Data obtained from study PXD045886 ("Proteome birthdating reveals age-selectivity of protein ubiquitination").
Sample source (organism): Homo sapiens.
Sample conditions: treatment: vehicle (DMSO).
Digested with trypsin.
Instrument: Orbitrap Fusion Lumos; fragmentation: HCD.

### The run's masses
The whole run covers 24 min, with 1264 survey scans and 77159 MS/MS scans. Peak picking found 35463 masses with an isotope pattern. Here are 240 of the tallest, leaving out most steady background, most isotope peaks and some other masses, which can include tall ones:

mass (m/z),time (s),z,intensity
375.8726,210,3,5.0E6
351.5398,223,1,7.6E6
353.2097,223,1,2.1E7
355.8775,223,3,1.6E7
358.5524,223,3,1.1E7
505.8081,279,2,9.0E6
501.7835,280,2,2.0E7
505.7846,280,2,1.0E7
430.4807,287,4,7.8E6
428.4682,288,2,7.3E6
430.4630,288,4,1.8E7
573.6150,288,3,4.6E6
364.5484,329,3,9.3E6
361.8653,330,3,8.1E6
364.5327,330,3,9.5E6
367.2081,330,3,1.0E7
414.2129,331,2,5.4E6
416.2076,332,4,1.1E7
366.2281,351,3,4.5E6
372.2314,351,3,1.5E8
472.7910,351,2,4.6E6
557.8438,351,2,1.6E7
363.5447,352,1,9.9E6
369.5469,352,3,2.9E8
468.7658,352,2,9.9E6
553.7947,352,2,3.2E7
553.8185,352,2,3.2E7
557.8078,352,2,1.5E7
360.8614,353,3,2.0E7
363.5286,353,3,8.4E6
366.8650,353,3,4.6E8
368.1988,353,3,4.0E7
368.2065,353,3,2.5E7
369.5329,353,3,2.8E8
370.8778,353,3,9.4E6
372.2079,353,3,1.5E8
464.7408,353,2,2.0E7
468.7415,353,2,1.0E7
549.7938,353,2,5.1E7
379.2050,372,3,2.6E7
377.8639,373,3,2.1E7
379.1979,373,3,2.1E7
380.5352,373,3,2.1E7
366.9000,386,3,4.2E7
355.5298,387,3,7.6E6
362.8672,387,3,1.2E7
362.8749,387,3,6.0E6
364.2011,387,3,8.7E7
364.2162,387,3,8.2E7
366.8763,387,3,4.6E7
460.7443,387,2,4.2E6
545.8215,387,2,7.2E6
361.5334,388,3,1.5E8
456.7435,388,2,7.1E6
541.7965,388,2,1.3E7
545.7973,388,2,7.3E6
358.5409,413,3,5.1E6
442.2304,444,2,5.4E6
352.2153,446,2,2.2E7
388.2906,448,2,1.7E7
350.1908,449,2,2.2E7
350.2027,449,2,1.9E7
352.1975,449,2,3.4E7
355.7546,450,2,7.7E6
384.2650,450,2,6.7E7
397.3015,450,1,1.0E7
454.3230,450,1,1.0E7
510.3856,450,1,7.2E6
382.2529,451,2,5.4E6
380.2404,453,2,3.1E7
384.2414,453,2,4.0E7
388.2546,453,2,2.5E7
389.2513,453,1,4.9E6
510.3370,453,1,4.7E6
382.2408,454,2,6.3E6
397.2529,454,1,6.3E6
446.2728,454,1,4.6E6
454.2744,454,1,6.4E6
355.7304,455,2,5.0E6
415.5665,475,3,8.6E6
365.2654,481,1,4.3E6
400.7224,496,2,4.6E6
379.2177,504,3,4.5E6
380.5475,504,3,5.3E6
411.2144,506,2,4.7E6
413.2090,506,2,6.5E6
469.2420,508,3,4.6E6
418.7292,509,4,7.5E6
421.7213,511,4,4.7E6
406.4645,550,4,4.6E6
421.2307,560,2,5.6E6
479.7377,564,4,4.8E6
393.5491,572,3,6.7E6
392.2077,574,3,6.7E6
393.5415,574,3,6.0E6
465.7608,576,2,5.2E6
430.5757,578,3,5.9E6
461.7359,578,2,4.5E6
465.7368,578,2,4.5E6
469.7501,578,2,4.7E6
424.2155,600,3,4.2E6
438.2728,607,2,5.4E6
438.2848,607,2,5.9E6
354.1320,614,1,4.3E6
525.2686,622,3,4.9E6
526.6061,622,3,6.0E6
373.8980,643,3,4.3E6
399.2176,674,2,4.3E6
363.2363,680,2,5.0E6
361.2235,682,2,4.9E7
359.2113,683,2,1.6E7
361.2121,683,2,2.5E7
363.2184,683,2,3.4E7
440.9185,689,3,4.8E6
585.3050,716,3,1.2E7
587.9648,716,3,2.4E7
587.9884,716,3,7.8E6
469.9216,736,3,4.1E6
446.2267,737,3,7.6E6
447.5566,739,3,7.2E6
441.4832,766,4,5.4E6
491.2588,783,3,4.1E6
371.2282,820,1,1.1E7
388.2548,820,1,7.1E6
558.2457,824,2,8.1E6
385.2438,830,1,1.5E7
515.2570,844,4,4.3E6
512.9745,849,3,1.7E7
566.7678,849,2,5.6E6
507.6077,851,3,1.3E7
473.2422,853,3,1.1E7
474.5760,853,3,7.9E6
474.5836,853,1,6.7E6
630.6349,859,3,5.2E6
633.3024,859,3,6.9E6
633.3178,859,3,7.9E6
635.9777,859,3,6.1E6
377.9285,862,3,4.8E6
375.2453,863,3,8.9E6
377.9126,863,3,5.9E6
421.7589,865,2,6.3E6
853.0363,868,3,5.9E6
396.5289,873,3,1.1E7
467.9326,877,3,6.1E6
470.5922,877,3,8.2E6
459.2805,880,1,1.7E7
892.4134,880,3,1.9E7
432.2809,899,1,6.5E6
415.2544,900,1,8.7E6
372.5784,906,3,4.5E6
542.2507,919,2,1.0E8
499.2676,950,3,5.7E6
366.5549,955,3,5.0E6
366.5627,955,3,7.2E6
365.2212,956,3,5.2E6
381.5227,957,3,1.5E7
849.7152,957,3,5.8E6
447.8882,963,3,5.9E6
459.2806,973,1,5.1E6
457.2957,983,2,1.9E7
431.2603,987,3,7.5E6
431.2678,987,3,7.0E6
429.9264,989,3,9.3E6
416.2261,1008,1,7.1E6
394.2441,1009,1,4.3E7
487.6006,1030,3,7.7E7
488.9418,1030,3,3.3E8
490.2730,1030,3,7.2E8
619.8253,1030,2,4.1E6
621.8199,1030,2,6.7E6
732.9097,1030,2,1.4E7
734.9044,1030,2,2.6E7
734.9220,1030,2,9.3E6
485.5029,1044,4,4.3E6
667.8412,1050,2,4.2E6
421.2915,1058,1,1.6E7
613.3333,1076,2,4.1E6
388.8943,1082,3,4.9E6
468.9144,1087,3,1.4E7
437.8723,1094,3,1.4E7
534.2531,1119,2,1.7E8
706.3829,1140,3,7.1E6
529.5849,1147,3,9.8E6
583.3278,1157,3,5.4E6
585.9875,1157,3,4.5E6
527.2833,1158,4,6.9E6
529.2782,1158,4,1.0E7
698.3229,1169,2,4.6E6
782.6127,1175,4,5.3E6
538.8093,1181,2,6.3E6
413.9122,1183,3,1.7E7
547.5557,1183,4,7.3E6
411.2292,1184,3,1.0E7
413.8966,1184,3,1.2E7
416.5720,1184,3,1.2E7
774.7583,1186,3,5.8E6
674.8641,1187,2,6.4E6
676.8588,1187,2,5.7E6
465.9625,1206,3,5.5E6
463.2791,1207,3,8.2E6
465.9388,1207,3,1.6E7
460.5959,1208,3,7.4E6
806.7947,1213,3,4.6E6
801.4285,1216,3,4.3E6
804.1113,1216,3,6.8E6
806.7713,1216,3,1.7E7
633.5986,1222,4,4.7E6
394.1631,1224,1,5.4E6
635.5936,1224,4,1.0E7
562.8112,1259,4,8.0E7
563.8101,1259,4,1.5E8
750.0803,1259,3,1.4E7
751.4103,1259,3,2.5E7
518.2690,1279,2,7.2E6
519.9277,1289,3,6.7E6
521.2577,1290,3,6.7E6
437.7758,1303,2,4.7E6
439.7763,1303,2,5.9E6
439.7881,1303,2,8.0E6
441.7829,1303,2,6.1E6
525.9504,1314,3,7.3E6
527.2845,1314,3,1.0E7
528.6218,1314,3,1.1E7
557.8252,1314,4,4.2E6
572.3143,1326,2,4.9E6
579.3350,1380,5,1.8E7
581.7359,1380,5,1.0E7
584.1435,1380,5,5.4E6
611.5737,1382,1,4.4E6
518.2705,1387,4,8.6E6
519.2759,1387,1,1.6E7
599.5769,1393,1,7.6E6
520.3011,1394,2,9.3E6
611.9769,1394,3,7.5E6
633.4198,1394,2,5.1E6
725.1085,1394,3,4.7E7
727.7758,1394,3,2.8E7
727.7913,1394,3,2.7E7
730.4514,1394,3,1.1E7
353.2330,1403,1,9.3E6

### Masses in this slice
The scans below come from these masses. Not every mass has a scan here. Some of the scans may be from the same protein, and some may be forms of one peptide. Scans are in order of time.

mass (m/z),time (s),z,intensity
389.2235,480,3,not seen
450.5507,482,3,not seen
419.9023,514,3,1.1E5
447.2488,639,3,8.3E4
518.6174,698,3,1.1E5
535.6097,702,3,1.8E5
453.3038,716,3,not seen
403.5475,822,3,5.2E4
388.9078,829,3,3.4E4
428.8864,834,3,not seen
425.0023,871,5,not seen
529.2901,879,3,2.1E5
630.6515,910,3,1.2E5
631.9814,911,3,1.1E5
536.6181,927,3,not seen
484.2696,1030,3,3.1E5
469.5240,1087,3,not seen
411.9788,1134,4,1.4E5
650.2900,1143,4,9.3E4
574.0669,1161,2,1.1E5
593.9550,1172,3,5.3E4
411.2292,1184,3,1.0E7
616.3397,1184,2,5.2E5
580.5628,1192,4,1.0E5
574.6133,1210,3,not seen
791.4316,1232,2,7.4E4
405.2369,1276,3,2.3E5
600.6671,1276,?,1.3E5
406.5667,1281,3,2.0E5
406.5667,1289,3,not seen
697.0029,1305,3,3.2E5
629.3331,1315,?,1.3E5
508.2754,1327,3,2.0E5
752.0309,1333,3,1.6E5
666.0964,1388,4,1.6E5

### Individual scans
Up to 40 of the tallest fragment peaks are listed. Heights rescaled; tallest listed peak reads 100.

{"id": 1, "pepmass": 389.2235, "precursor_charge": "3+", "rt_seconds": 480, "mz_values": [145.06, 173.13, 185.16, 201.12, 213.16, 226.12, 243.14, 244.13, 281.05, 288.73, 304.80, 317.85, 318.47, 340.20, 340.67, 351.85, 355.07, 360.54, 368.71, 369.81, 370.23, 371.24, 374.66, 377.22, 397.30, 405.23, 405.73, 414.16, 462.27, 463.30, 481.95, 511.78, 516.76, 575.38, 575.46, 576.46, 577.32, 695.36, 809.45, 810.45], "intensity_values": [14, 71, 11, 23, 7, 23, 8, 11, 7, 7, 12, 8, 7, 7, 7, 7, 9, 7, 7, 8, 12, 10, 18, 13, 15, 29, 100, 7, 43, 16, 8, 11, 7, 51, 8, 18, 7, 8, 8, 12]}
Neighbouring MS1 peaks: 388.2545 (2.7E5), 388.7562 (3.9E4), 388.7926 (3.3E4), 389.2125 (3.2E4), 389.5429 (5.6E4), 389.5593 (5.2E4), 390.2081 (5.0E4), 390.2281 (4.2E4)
Annotated peaks: nothing assigned
Candidates, best first: no reliable match

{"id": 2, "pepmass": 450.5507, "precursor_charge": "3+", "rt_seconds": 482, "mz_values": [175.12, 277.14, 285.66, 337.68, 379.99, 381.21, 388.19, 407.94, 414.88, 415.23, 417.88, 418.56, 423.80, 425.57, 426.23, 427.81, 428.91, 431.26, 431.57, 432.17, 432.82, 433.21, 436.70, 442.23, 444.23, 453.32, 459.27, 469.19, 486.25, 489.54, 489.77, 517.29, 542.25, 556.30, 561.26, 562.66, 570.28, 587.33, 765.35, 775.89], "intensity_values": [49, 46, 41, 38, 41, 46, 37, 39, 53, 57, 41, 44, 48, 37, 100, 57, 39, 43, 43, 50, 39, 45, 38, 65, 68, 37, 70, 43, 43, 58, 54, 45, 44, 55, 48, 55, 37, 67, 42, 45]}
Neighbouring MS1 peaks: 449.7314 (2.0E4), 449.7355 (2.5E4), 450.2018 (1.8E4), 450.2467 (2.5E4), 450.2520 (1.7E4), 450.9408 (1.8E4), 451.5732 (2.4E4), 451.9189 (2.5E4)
Annotated peaks: nothing assigned
Candidates, best first: unknown

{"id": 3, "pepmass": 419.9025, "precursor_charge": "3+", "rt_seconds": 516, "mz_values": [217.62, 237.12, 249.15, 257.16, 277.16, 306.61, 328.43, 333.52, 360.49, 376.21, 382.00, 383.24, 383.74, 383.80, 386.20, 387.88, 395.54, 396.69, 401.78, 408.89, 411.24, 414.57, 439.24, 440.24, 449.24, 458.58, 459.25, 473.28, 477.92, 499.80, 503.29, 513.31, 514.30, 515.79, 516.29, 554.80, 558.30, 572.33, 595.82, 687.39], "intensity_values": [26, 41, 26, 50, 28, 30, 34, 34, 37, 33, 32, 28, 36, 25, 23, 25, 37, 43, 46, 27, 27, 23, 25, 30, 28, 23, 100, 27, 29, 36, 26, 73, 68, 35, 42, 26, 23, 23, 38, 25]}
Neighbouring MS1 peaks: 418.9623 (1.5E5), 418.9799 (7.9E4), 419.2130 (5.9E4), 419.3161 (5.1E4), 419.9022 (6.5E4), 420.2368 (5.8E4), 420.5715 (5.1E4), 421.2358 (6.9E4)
Annotated peaks:
- 513.31: y4
- 257.16: y4 2+
- 687.39: y6
- 515.79: y8 2+
- 277.16: b4-H2O 2+
- 516.29: y8 2+ isotope
Candidates, best first: {"INTK(+114.04)SSPQIR": "strong"}

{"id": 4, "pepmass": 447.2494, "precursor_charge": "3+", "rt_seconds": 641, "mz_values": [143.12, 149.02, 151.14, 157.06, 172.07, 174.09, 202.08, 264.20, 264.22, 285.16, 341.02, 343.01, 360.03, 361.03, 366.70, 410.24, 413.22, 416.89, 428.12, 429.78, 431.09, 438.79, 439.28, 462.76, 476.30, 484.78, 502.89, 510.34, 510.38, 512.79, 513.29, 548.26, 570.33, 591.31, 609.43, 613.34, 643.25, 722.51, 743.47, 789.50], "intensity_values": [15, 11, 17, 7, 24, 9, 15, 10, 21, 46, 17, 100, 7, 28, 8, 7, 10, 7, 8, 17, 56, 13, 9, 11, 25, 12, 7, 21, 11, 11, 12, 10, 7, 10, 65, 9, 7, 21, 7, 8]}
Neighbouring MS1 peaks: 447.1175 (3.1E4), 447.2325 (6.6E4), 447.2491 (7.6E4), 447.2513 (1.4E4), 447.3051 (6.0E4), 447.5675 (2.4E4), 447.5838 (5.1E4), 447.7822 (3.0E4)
Annotated peaks: nothing assigned
Candidates, best first: none found

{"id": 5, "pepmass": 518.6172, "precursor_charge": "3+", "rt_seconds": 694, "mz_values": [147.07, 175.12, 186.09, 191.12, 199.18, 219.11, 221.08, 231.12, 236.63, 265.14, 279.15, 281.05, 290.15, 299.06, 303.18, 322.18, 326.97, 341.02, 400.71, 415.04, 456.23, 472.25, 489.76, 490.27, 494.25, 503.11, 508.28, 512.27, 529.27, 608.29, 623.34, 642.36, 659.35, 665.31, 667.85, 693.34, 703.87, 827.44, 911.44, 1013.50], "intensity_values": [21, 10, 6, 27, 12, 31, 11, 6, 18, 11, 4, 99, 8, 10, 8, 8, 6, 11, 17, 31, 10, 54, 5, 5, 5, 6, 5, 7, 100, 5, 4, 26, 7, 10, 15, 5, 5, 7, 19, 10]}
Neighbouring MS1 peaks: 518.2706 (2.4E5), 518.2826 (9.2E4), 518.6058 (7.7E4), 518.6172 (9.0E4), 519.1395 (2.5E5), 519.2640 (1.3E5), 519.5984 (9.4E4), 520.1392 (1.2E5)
Annotated peaks: nothing assigned
Candidates, best first: none found

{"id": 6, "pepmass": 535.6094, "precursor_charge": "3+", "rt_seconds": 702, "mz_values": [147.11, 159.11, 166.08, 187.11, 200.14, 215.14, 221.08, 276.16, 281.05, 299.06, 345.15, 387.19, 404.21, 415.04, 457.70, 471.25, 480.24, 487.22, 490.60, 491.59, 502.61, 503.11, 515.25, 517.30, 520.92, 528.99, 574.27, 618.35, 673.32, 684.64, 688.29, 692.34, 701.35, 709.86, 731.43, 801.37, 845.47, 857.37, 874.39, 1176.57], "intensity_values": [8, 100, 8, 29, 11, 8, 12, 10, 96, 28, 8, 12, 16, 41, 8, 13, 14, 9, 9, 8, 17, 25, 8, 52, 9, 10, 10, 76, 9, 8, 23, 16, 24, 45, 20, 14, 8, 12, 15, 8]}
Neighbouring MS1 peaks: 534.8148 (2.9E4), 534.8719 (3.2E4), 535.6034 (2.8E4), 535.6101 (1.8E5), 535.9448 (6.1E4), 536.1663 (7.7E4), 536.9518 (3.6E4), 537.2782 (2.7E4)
Annotated peaks:
- 147.11: y1
- 276.16: y2
- 404.21: y3
- 517.30: y4
- 618.35: y5
- 731.43: y6
- 845.47: y7
- 1176.57: y10
- 709.86: y11 2+
- 187.11: b2
- 673.32: b5
- 874.39: b7
- 387.19: y3-NH3
- 701.35: y11-NH3 2+
- 857.37: b7-NH3
- 159.11: a2
- 215.14: internal LT
- 487.22: internal K(+114.04)ED
Candidates, best first: {"SVK(+114.04)EDSNLTLQEK": "very strong"}

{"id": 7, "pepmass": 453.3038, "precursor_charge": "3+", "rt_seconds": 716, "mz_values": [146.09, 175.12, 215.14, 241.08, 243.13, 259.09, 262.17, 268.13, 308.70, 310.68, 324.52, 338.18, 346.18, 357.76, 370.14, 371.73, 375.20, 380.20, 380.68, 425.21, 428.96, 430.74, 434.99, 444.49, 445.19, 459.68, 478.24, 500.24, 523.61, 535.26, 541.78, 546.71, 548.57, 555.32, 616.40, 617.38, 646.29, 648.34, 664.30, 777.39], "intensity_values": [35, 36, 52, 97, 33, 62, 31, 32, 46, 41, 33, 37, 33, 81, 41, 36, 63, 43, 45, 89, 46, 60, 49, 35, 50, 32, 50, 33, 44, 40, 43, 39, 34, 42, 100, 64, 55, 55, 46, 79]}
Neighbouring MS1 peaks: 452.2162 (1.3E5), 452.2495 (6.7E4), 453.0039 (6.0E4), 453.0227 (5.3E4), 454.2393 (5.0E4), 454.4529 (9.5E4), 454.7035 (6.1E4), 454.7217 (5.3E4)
Annotated peaks: nothing assigned
Candidates, best first: not identified

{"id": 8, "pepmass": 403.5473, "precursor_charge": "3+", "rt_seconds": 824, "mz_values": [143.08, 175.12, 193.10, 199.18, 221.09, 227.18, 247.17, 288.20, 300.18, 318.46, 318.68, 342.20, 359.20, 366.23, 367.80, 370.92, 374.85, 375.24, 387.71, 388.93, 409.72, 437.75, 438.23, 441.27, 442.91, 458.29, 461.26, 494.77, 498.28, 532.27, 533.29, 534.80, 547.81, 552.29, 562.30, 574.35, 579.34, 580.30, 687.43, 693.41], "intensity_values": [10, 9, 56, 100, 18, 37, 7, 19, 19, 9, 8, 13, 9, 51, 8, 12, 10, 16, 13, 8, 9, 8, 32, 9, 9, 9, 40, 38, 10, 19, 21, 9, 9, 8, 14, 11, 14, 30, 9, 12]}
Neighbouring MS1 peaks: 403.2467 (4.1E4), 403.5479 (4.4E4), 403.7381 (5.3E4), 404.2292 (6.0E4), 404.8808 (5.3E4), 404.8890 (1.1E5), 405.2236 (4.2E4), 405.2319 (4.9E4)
Annotated peaks:
- 175.12: y1
- 288.20: y2
- 532.27: y4
- 387.71: y5 2+
- 438.23: y6 2+
- 494.77: y7 2+
- 221.09: b2
- 193.10: a2
Candidates, best first: {"GYLTK(+114.04)EDLR": "very strong"}

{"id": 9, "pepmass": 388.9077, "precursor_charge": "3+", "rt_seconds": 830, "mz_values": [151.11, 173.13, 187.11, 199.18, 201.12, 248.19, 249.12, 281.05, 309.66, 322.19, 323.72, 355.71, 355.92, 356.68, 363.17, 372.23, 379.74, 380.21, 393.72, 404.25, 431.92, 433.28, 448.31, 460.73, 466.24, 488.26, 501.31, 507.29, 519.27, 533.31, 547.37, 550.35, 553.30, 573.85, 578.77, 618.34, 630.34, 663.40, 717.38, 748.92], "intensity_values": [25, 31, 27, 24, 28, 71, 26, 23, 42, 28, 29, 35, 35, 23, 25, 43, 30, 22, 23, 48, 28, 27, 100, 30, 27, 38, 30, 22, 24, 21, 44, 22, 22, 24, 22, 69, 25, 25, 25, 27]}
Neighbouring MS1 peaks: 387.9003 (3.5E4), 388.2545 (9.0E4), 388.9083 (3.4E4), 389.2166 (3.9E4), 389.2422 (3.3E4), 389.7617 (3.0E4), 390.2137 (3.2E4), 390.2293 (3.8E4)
Annotated peaks:
- 248.19: y2
- 448.31: y4
- 547.37: y5
- 404.25: b4
- 618.34: b6
- 372.23: y7-H2O 2+
- 393.72: b8-H2O 2+
Candidates, best first: {"VK(+4.03)GDVDVSLPK(+4.03)": "very strong"}

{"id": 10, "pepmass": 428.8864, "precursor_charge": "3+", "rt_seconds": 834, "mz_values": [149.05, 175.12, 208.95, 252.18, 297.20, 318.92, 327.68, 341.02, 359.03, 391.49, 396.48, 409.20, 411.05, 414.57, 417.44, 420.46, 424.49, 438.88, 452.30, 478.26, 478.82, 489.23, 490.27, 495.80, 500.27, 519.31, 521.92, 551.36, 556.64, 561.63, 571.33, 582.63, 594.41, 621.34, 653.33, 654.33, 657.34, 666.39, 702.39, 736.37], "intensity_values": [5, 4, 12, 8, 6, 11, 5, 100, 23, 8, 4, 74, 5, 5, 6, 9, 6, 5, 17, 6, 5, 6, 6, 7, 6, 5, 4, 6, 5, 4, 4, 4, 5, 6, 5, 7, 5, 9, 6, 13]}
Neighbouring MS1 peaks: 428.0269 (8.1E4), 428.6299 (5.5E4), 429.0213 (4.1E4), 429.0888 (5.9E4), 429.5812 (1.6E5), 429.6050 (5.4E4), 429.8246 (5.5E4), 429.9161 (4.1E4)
Annotated peaks:
- 252.18: y2
- 452.30: y4
- 551.36: y5
- 666.39: y6
Candidates, best first: {"M(+15.99)K(+8.01)GDYDVTVPK(+8.01)": "weak"}

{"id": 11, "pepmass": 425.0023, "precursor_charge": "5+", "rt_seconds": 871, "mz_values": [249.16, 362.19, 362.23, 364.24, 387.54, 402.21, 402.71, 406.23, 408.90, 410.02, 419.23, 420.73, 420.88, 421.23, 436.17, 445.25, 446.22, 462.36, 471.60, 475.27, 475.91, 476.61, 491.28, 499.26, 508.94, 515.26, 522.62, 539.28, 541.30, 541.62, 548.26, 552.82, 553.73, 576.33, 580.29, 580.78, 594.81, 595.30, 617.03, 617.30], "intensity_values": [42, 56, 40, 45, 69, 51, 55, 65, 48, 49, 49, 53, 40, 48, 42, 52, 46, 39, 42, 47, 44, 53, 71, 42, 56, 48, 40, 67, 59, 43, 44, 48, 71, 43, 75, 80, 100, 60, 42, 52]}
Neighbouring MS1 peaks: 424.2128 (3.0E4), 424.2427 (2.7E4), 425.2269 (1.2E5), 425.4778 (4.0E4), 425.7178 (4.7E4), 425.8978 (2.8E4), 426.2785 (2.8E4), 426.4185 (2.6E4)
Annotated peaks: nothing assigned
Candidates, best first: unassigned

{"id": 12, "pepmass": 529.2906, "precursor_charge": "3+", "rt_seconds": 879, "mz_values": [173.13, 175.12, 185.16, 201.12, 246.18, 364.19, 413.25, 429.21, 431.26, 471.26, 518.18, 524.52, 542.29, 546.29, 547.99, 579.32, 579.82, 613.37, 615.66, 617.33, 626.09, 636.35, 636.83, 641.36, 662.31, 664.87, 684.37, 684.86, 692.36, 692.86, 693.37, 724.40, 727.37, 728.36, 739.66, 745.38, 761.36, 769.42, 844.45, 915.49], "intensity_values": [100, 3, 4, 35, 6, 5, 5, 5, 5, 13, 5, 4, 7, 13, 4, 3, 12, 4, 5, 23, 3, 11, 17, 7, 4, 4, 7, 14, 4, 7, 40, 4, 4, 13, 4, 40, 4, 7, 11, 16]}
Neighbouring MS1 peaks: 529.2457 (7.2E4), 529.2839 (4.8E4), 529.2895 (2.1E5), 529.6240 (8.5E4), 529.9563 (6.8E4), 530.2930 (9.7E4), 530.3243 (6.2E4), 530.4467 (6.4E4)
Annotated peaks:
- 246.18: y2
- 431.26: y4
- 546.29: y5
- 617.33: y6
- 745.38: y7
- 844.45: y8
- 915.49: y9
- 579.32: y10 2+
- 636.83: y11 2+
- 693.37: y12 2+
- 201.12: b2
- 413.25: y4-H2O
- 727.37: y7-H2O
- 728.36: y7-NH3
- 364.19: y7-H2O 2+
- 684.37: y12-H2O 2+
- 684.86: y12-NH3 2+
- 724.40: b6-H2O
- 173.13: a2
- 429.21: internal DK(+114.04)A
- 471.26: internal LDK(+114.04)
- 542.29: internal LDK(+114.04)A
Candidates, best first: {"TVLDK(+114.04)AVQADGQVK": "very strong"}

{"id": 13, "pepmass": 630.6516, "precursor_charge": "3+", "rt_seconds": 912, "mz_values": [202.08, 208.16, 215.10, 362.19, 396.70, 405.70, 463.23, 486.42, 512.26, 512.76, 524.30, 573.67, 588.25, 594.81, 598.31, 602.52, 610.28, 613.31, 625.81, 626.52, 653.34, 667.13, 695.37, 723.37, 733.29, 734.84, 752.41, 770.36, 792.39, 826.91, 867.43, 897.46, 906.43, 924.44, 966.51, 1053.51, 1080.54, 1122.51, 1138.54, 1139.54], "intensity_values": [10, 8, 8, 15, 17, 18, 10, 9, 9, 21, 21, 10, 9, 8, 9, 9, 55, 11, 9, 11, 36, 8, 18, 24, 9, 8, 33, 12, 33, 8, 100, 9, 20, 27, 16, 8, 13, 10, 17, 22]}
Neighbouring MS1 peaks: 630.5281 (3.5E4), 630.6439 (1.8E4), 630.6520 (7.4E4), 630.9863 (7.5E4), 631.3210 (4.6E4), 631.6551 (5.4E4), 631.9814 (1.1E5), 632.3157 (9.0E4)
Annotated peaks:
- 208.16: y2
- 524.30: y5
- 653.34: y6
- 752.41: y7
- 867.43: y8
- 966.51: y9
- 1080.54: y10
- 610.28: b5
- 723.37: b6
- 362.19: b6 2+
- 405.70: b7 2+
- 924.44: b8
- 512.26: b9 2+
- 1138.54: b10
- 463.23: b4-H2O
- 792.39: b7-H2O
- 396.70: b7-H2O 2+
- 906.43: b8-H2O
- 695.37: a6
- 202.08: internal SN
- 215.10: internal VD
- 1139.54: b10 isotope
Candidates, best first: {"HELTEISNVDVETQSGK(+4.03)": "very strong"}

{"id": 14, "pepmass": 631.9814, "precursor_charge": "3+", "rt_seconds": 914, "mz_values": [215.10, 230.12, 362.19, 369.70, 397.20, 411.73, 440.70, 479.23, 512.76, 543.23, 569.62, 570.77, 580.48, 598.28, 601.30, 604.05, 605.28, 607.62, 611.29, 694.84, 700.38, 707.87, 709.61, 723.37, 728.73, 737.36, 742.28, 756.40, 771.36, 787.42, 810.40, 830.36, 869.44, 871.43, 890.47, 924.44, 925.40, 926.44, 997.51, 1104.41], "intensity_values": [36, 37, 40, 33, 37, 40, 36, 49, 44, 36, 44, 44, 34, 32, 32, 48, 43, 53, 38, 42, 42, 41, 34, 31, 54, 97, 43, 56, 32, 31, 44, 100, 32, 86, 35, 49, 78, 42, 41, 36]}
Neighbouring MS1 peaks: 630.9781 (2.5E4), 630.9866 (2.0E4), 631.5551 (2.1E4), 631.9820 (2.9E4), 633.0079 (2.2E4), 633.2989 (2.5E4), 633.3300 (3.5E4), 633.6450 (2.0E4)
Against scan 13, the neutral mass is about 3.99 Da heavier. Shared peaks include scan 13's b6, b6 2+ and b8. Shifted by that mass: scan 13's y7 to 756.40, y8 to 871.43.
Annotated peaks:
- 756.40: y7
- 871.43: y8
- 723.37: b6
- 362.19: b6 2+
- 810.40: b7
- 924.44: b8
- 369.70: y7-H2O 2+
Candidates, best first: {"HELTEISNVDVETQSGK(+8.01)": "moderate"}

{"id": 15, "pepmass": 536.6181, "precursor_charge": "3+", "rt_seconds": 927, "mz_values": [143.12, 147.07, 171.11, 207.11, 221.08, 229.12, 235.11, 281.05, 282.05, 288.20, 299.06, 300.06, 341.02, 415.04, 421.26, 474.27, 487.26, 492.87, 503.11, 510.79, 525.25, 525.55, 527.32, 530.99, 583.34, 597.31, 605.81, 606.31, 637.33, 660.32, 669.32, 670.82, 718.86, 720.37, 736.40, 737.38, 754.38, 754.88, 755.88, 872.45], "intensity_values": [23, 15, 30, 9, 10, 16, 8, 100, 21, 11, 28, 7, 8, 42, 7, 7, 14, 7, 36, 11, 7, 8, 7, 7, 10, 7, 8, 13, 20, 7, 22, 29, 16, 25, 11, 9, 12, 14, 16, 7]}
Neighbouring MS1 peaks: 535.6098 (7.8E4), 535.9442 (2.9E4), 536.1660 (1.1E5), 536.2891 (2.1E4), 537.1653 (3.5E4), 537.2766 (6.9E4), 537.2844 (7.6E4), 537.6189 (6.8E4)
Annotated peaks:
- 288.20: y2
- 474.27: y4
- 637.33: y5
- 736.40: y6
- 872.45: b7
- 669.32: b5-NH3
Candidates, best first: {"INK(+114.04)SESVVYADIR": "strong"}

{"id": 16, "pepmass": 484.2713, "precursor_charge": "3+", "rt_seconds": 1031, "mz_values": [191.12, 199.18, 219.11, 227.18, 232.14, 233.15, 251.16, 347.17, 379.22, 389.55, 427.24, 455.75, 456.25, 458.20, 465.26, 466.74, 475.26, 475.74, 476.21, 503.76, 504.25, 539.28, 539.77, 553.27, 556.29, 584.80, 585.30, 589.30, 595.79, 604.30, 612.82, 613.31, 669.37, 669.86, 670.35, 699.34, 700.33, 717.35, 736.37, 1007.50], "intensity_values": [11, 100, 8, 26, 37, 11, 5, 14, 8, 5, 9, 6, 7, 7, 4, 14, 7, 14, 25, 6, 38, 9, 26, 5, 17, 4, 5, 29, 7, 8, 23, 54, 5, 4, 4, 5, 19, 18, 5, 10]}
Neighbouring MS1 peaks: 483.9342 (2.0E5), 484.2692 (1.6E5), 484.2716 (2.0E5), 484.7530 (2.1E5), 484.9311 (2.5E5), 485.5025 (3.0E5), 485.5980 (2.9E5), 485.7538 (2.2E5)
Annotated peaks: nothing assigned
Candidates, best first: not identified

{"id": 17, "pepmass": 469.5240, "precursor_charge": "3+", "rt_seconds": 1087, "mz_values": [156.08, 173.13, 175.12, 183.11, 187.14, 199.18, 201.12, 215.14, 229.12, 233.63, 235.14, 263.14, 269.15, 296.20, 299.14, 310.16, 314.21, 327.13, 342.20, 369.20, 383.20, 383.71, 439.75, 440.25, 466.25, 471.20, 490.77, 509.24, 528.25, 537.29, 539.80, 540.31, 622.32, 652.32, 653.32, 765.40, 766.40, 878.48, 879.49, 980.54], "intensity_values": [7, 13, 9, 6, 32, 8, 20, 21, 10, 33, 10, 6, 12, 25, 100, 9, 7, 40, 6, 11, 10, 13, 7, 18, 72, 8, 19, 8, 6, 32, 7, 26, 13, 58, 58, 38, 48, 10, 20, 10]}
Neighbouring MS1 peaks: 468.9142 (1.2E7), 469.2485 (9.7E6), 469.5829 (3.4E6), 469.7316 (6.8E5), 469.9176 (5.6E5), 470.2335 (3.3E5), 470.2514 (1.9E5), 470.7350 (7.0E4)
Annotated peaks:
- 369.20: y7-H2O 2+
Candidates, best first: {"C(+57.02)TC(+57.02)DDSPGLESR(+10.01)": "weak"}

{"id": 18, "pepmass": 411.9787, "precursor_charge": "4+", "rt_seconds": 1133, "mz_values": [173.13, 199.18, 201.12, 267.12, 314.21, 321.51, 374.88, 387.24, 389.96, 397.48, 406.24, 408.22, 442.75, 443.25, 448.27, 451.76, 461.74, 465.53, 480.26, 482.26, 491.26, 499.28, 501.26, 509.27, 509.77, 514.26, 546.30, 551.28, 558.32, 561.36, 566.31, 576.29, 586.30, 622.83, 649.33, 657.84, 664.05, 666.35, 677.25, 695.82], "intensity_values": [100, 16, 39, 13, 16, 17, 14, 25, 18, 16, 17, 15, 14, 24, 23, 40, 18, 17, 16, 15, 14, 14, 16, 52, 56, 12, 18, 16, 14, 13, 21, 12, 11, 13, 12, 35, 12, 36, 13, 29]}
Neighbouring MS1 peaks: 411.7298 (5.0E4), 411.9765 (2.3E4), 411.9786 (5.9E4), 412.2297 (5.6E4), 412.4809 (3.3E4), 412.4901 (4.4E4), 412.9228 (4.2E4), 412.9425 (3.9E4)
Annotated peaks:
- 546.30: y3
- 387.24: y5 2+
- 451.76: y6 2+
- 509.27: y7 2+
- 622.83: y9 2+
- 666.35: y10 2+
- 482.26: y11 3+
- 201.12: b2
- 314.21: b3
- 442.75: y6-H2O 2+
- 657.84: y10-NH3 2+
- 173.13: a2
- 509.77: y7 2+ isotope
Candidates, best first: {"SLLSNLDEVKK(+114.04)ER": "strong", "SLLSNLDEVK(+114.04)KER": "very weak"}

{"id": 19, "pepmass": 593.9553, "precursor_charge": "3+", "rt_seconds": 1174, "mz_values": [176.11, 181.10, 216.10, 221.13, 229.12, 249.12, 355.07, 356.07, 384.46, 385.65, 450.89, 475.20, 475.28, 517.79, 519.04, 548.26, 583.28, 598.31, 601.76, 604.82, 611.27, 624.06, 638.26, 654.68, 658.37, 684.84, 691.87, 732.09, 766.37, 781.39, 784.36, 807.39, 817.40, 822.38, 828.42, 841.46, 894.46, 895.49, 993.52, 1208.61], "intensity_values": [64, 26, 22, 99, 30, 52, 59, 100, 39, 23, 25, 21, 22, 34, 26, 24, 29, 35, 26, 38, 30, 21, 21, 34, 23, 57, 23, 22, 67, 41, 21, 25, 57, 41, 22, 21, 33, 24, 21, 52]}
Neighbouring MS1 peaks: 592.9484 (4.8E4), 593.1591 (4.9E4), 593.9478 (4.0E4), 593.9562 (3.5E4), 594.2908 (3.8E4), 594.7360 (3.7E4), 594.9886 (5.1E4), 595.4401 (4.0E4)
Annotated peaks:
- 781.39: y6
- 894.46: y7
- 1208.61: y10
- 604.82: y10 2+
- 684.84: y11 2+
- 766.37: y12 2+
- 249.12: b2
- 221.13: a2
Candidates, best first: {"FTYC(+57.02)SQVLGLHC(+57.02)YK(+4.03)": "strong"}

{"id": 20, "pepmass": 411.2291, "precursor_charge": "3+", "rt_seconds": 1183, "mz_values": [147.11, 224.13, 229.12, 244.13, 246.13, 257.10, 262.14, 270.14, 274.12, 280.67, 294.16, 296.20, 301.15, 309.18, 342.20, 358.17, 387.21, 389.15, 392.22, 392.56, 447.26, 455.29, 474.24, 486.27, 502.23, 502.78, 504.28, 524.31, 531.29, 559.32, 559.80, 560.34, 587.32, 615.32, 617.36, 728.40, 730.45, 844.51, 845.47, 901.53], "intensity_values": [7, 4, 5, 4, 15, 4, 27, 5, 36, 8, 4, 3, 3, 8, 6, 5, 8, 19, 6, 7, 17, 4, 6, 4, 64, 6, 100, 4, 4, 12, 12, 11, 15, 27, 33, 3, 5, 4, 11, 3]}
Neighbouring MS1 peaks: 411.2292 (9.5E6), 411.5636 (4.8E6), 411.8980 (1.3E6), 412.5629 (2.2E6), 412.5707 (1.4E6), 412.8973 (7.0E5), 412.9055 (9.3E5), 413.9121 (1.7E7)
Annotated peaks:
- 147.11: y1
- 262.14: y2
- 504.28: y3
- 617.36: y4
- 309.18: y4 2+
- 730.45: y5
- 845.47: y6
- 559.80: y8 2+
- 274.12: b2
- 387.21: b3
- 502.23: b4
- 615.32: b5
- 728.40: b6
- 244.13: y2-H2O
- 486.27: y3-H2O
- 246.13: a2
- 474.24: a4
- 587.32: a5
- 229.12: internal LD
- 342.20: internal LDI
- 358.17: internal K(+114.04)D
- 389.15: internal C(+57.02)LD
- 455.29: internal LDIL
Candidates, best first: {"IC(+57.02)LDILK(+114.04)DK": "very strong"}

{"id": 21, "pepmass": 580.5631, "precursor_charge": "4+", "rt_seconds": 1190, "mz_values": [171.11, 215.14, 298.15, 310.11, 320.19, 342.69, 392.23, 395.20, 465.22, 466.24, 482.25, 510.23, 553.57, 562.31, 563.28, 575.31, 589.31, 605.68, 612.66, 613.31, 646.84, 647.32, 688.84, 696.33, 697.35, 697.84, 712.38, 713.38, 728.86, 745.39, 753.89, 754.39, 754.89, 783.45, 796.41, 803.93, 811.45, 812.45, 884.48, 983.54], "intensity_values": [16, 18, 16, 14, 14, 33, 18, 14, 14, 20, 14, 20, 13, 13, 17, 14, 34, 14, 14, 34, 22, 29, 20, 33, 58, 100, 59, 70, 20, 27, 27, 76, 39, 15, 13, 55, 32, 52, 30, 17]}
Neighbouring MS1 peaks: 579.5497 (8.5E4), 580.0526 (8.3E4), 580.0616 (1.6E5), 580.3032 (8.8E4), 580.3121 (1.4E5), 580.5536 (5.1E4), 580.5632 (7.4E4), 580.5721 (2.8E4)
Annotated peaks: nothing assigned
Candidates, best first: none found

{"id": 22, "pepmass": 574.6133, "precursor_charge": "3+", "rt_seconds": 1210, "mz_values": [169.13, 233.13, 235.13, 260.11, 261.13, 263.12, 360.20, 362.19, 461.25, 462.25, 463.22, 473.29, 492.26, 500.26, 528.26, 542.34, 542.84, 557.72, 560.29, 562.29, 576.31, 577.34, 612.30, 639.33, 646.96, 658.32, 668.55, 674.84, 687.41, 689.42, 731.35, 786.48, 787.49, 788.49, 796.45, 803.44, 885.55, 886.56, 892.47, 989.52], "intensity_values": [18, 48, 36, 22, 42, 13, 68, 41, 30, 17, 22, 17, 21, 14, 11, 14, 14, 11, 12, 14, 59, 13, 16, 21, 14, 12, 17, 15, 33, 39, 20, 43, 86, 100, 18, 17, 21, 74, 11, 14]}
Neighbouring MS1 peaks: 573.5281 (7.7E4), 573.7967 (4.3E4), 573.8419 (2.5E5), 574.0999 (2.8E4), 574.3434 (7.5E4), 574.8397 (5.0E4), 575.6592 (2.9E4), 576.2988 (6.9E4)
Annotated peaks: nothing assigned
Candidates, best first: not identified

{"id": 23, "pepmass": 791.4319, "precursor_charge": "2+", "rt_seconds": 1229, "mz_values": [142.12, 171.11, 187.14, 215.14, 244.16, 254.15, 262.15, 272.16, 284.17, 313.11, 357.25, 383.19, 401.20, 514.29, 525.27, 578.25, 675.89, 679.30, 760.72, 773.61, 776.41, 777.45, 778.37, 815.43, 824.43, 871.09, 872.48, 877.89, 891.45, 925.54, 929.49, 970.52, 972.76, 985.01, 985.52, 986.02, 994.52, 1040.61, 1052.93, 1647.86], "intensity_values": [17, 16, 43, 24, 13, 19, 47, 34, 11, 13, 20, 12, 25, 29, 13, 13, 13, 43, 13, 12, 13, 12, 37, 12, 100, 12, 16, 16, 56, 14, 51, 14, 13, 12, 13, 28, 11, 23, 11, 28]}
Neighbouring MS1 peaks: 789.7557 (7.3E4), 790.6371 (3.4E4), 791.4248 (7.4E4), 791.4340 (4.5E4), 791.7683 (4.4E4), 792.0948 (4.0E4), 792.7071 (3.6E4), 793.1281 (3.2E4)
Annotated peaks: nothing assigned
Candidates, best first: none found

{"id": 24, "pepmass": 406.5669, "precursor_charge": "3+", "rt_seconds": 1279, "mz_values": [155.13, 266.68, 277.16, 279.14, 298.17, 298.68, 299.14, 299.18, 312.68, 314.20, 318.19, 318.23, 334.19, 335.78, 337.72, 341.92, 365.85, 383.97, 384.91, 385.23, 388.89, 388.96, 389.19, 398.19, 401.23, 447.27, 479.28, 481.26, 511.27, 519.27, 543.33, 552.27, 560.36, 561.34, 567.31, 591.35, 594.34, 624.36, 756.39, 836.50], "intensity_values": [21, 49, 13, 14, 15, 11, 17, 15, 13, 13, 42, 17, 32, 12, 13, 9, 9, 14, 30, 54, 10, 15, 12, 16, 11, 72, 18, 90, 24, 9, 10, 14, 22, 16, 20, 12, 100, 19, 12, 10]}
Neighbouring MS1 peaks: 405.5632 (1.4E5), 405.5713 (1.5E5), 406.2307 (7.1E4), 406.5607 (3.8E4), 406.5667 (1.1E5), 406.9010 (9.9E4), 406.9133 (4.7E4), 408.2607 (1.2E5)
Annotated peaks:
- 155.13: y1
- 318.19: y2
- 481.26: y3
- 594.34: y4
- 479.28: y7 2+
- 398.19: b3
- 511.27: b4
- 624.36: b5
- 312.68: b5 2+
- 334.19: b3-CH4SO
- 447.27: b4-CH4SO
- 560.36: b5-CH4SO
- 836.50: b7-CH4SO
- 385.23: precursor-CH4SO 3+
Candidates, best first: {"M(+15.99)IHILLYYK(+8.01)": "very strong"}

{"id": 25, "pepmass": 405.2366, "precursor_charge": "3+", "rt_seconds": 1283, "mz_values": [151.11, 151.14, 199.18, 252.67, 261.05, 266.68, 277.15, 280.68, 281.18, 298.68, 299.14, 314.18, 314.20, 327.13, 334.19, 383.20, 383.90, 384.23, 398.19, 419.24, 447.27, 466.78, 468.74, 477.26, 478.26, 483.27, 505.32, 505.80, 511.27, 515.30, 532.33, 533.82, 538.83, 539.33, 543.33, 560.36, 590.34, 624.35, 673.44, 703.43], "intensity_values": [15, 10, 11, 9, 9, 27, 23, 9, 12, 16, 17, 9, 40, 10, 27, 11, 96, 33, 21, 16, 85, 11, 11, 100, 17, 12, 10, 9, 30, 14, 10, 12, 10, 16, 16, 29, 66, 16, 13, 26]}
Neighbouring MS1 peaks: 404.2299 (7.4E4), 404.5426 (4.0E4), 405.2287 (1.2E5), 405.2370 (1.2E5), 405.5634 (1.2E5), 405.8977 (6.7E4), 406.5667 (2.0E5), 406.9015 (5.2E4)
Against scan 24, this peptide measures about 3.99 Da lighter. Recurring here: that scan's b3, b4 and b5. Moved by the same mass: that scan's y1 to 151.14, y2 to 314.20, y3 to 477.26, y4 to 590.34.
Annotated peaks:
- 151.14: y1
- 314.20: y2
- 477.26: y3
- 590.34: y4
- 703.43: y5
- 398.19: b3
- 511.27: b4
- 624.35: b5
- 334.19: b3-CH4SO
- 447.27: b4-CH4SO
- 560.36: b5-CH4SO
- 673.44: b6-CH4SO
- 483.27: a4
- 383.90: precursor-CH4SO 3+
Candidates, best first: {"M(+15.99)IHILLYYK(+4.03)": "very strong"}

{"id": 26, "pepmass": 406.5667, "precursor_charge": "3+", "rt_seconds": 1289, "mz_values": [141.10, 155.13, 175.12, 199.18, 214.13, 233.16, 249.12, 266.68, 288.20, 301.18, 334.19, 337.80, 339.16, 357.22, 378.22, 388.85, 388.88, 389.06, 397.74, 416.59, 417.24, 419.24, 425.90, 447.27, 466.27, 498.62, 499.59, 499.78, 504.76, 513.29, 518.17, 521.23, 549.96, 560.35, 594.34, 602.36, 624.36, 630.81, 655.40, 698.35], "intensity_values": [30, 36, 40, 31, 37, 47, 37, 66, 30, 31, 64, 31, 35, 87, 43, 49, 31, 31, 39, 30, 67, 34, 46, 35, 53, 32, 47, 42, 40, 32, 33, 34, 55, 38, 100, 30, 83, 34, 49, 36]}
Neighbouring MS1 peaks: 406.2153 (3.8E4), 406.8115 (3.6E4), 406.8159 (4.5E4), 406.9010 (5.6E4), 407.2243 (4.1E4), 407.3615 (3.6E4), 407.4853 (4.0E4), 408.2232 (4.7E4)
Annotated peaks: nothing assigned
Candidates, best first: no confident match

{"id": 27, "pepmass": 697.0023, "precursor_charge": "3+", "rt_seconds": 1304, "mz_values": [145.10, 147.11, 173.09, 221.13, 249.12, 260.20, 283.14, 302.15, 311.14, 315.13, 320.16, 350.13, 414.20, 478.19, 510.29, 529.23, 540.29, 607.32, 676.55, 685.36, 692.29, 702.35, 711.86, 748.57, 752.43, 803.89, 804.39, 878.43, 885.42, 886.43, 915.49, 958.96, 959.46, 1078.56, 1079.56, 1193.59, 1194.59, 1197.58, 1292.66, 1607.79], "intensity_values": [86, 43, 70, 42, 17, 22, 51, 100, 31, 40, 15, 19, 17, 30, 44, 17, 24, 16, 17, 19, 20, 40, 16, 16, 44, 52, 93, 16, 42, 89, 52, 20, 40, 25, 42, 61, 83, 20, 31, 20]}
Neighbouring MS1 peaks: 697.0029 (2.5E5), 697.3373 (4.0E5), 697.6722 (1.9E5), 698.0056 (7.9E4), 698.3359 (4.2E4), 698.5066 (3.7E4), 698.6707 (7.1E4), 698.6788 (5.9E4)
Annotated peaks:
- 147.11: y1
- 260.20: y2
- 510.29: y4
- 752.43: y5
- 915.49: y6
- 1078.56: y7
- 1193.59: y8
- 1292.66: y9
- 803.89: y12 2+
- 885.42: y13 2+
- 958.96: y14 2+
- 173.09: b2
- 320.16: b3
- 702.35: y10-NH3 2+
- 302.15: b3-H2O
- 145.10: a2
- 221.13: internal TF-CO
- 249.12: internal TF
- 283.14: internal FY-CO
- 311.14: internal FY
- 315.13: internal GEQ
- 350.13: internal YGE
- 414.20: internal GEQV
- 478.19: internal YGEQ
- 804.39: y12 2+ isotope
- 959.46: y14 2+ isotope
- 1194.59: y8 isotope
Candidates, best first: {"ATFYGEQVDYYK(+114.04)SYIK": "very strong"}

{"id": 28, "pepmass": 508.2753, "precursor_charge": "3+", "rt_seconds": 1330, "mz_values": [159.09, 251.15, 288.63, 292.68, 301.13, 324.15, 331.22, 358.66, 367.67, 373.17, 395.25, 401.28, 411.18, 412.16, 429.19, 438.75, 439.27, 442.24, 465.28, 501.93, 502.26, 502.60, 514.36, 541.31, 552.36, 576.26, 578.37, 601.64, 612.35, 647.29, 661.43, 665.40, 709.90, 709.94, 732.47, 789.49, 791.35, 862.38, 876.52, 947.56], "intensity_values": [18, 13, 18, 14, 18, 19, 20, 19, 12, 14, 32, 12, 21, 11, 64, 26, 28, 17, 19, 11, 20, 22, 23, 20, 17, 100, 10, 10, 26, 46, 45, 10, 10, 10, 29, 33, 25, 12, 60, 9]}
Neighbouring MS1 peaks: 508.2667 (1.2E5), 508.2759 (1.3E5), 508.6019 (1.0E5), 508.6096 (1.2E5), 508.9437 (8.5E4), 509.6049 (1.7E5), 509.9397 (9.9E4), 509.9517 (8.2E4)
Annotated peaks:
- 401.28: y3
- 514.36: y4
- 661.43: y5
- 331.22: y5 2+
- 732.47: y6
- 789.49: y7
- 395.25: y7 2+
- 876.52: y8
- 947.56: y9
- 301.13: b2
- 429.19: b3
- 576.26: b4
- 288.63: b4 2+
- 647.29: b5
- 324.15: b5 2+
- 367.67: b6 2+
- 791.35: b7
- 862.38: b8
- 465.28: y9-H2O 2+
- 411.18: b3-H2O
- 412.16: b3-NH3
- 358.66: b6-H2O 2+
- 502.60: precursor-NH3 3+
- 251.15: internal LH
Candidates, best first: {"HYQFASGAFLHIK(+4.03)": "very strong"}

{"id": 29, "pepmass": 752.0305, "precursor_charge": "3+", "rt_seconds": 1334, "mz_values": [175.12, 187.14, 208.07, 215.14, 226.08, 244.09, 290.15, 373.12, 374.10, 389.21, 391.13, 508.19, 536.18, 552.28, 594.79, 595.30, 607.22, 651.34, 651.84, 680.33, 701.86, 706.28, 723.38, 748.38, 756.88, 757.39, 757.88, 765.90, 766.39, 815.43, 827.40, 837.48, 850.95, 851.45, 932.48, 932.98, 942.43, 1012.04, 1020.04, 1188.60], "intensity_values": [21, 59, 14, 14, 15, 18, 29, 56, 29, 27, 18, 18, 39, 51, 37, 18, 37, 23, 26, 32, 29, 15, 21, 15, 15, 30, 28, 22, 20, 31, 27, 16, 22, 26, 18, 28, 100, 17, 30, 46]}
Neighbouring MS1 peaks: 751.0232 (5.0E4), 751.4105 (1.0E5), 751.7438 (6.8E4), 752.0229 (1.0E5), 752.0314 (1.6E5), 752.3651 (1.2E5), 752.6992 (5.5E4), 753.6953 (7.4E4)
Annotated peaks: nothing assigned
Candidates, best first: not identified

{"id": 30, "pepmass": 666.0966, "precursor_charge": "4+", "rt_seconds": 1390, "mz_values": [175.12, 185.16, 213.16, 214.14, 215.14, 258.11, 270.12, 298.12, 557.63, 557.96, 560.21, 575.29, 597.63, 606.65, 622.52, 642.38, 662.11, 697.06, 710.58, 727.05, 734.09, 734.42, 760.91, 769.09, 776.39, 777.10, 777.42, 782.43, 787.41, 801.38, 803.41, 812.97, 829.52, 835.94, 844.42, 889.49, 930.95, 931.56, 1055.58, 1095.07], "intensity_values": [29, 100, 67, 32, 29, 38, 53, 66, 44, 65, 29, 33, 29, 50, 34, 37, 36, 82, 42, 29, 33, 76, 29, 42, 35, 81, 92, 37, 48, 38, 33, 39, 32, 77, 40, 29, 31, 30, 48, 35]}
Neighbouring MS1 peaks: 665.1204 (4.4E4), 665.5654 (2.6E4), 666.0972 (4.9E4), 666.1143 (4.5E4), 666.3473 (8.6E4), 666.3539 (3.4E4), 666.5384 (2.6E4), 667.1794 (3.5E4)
Annotated peaks:
- 642.38: y6
- 787.41: y14 2+
- 835.94: y15 2+
- 557.63: y15 3+
- 606.65: y16 3+
- 1095.07: y18 2+
- 213.16: b2
- 844.42: b6
- 185.16: a2
- 557.96: y15 3+ isotope
Candidates, best first: {"VLMEK(+114.04)EFPGFLENQKDPLAVDK": "strong"}

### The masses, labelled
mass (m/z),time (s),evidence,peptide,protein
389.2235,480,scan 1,unknown,-
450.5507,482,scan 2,unknown,-
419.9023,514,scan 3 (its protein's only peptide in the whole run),INTK(+114.04)SSPQIR,CASK (rests on one peptide)
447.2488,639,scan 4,unknown,-
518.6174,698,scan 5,unknown,-
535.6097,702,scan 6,SVK(+114.04)EDSNLTLQEK,IQGAP1
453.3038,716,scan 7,unknown,-
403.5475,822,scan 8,GYLTK(+114.04)EDLR,S100A10
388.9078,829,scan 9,VK(+4.03)GDVDVSLPK(+4.03),AHNAK
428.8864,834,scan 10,M(+15.99)K(+8.01)GDYDVTVPK(+8.01) (uncertain),"AHNAK, if the peptide is right"
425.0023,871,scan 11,unknown,-
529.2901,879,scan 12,TVLDK(+114.04)AVQADGQVK,PDCD6IP
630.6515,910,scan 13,HELTEISNVDVETQSGK(+4.03),AHNAK
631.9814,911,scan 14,HELTEISNVDVETQSGK(+8.01) (uncertain),"AHNAK, if the peptide is right"
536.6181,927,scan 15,INK(+114.04)SESVVYADIR,MPZL1
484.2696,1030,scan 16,unknown,-
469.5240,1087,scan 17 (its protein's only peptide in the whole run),C(+57.02)TC(+57.02)DDSPGLESR(+10.01) (only a guess),"WNT9B, if the peptide is right (rests on one peptide)"
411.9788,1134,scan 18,SLLSNLDEVKK(+114.04)ER (site uncertain),PDCD6IP
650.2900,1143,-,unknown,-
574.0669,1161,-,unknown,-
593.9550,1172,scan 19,FTYC(+57.02)SQVLGLHC(+57.02)YK(+4.03),TRIM25
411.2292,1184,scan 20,IC(+57.02)LDILK(+114.04)DK,UBE2N
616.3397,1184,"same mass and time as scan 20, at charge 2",IC(+57.02)LDILK(+114.04)DK,UBE2N
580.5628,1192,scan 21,unknown,-
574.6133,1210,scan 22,unknown,-
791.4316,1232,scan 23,unknown,-
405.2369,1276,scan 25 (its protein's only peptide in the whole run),M(+15.99)IHILLYYK(+4.03),PSMD10 (rests on one peptide)
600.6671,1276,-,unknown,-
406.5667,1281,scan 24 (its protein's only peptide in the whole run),M(+15.99)IHILLYYK(+8.01),PSMD10 (rests on one peptide)
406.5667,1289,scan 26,unknown,-
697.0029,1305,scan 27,ATFYGEQVDYYK(+114.04)SYIK,IQGAP1
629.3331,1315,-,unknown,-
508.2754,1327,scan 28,HYQFASGAFLHIK(+4.03),PDCD6IP
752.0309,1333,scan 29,unknown,-
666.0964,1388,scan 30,VLMEK(+114.04)EFPGFLENQKDPLAVDK,S100A10

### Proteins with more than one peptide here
- Scans 6 and 27: 2 peptides of Ras GTPase-activating-like protein IQGAP1 (IQGAP1, P46940). These scans cover residues 1443-1455 and 1517-1532 of its 1657 residues.
- Scans 8 and 30: 2 peptides of Protein S100-A10 (S100A10, P60903). These scans cover residues 24-54 of its 97 residues.
- Scans 9 and 13: 2 peptides of Neuroblast differentiation-associated protein AHNAK (AHNAK, Q09666). These scans cover residues 187-203 and 2131-2141 of its 5890 residues. Scans 10 and 14 may belong here too.
- Scans 12, 18 and 28: 3 peptides of Programmed cell death 6-interacting protein (PDCD6IP, Q8WUM4). These scans cover residues 152-164, 497-510 and 554-566 of its 868 residues.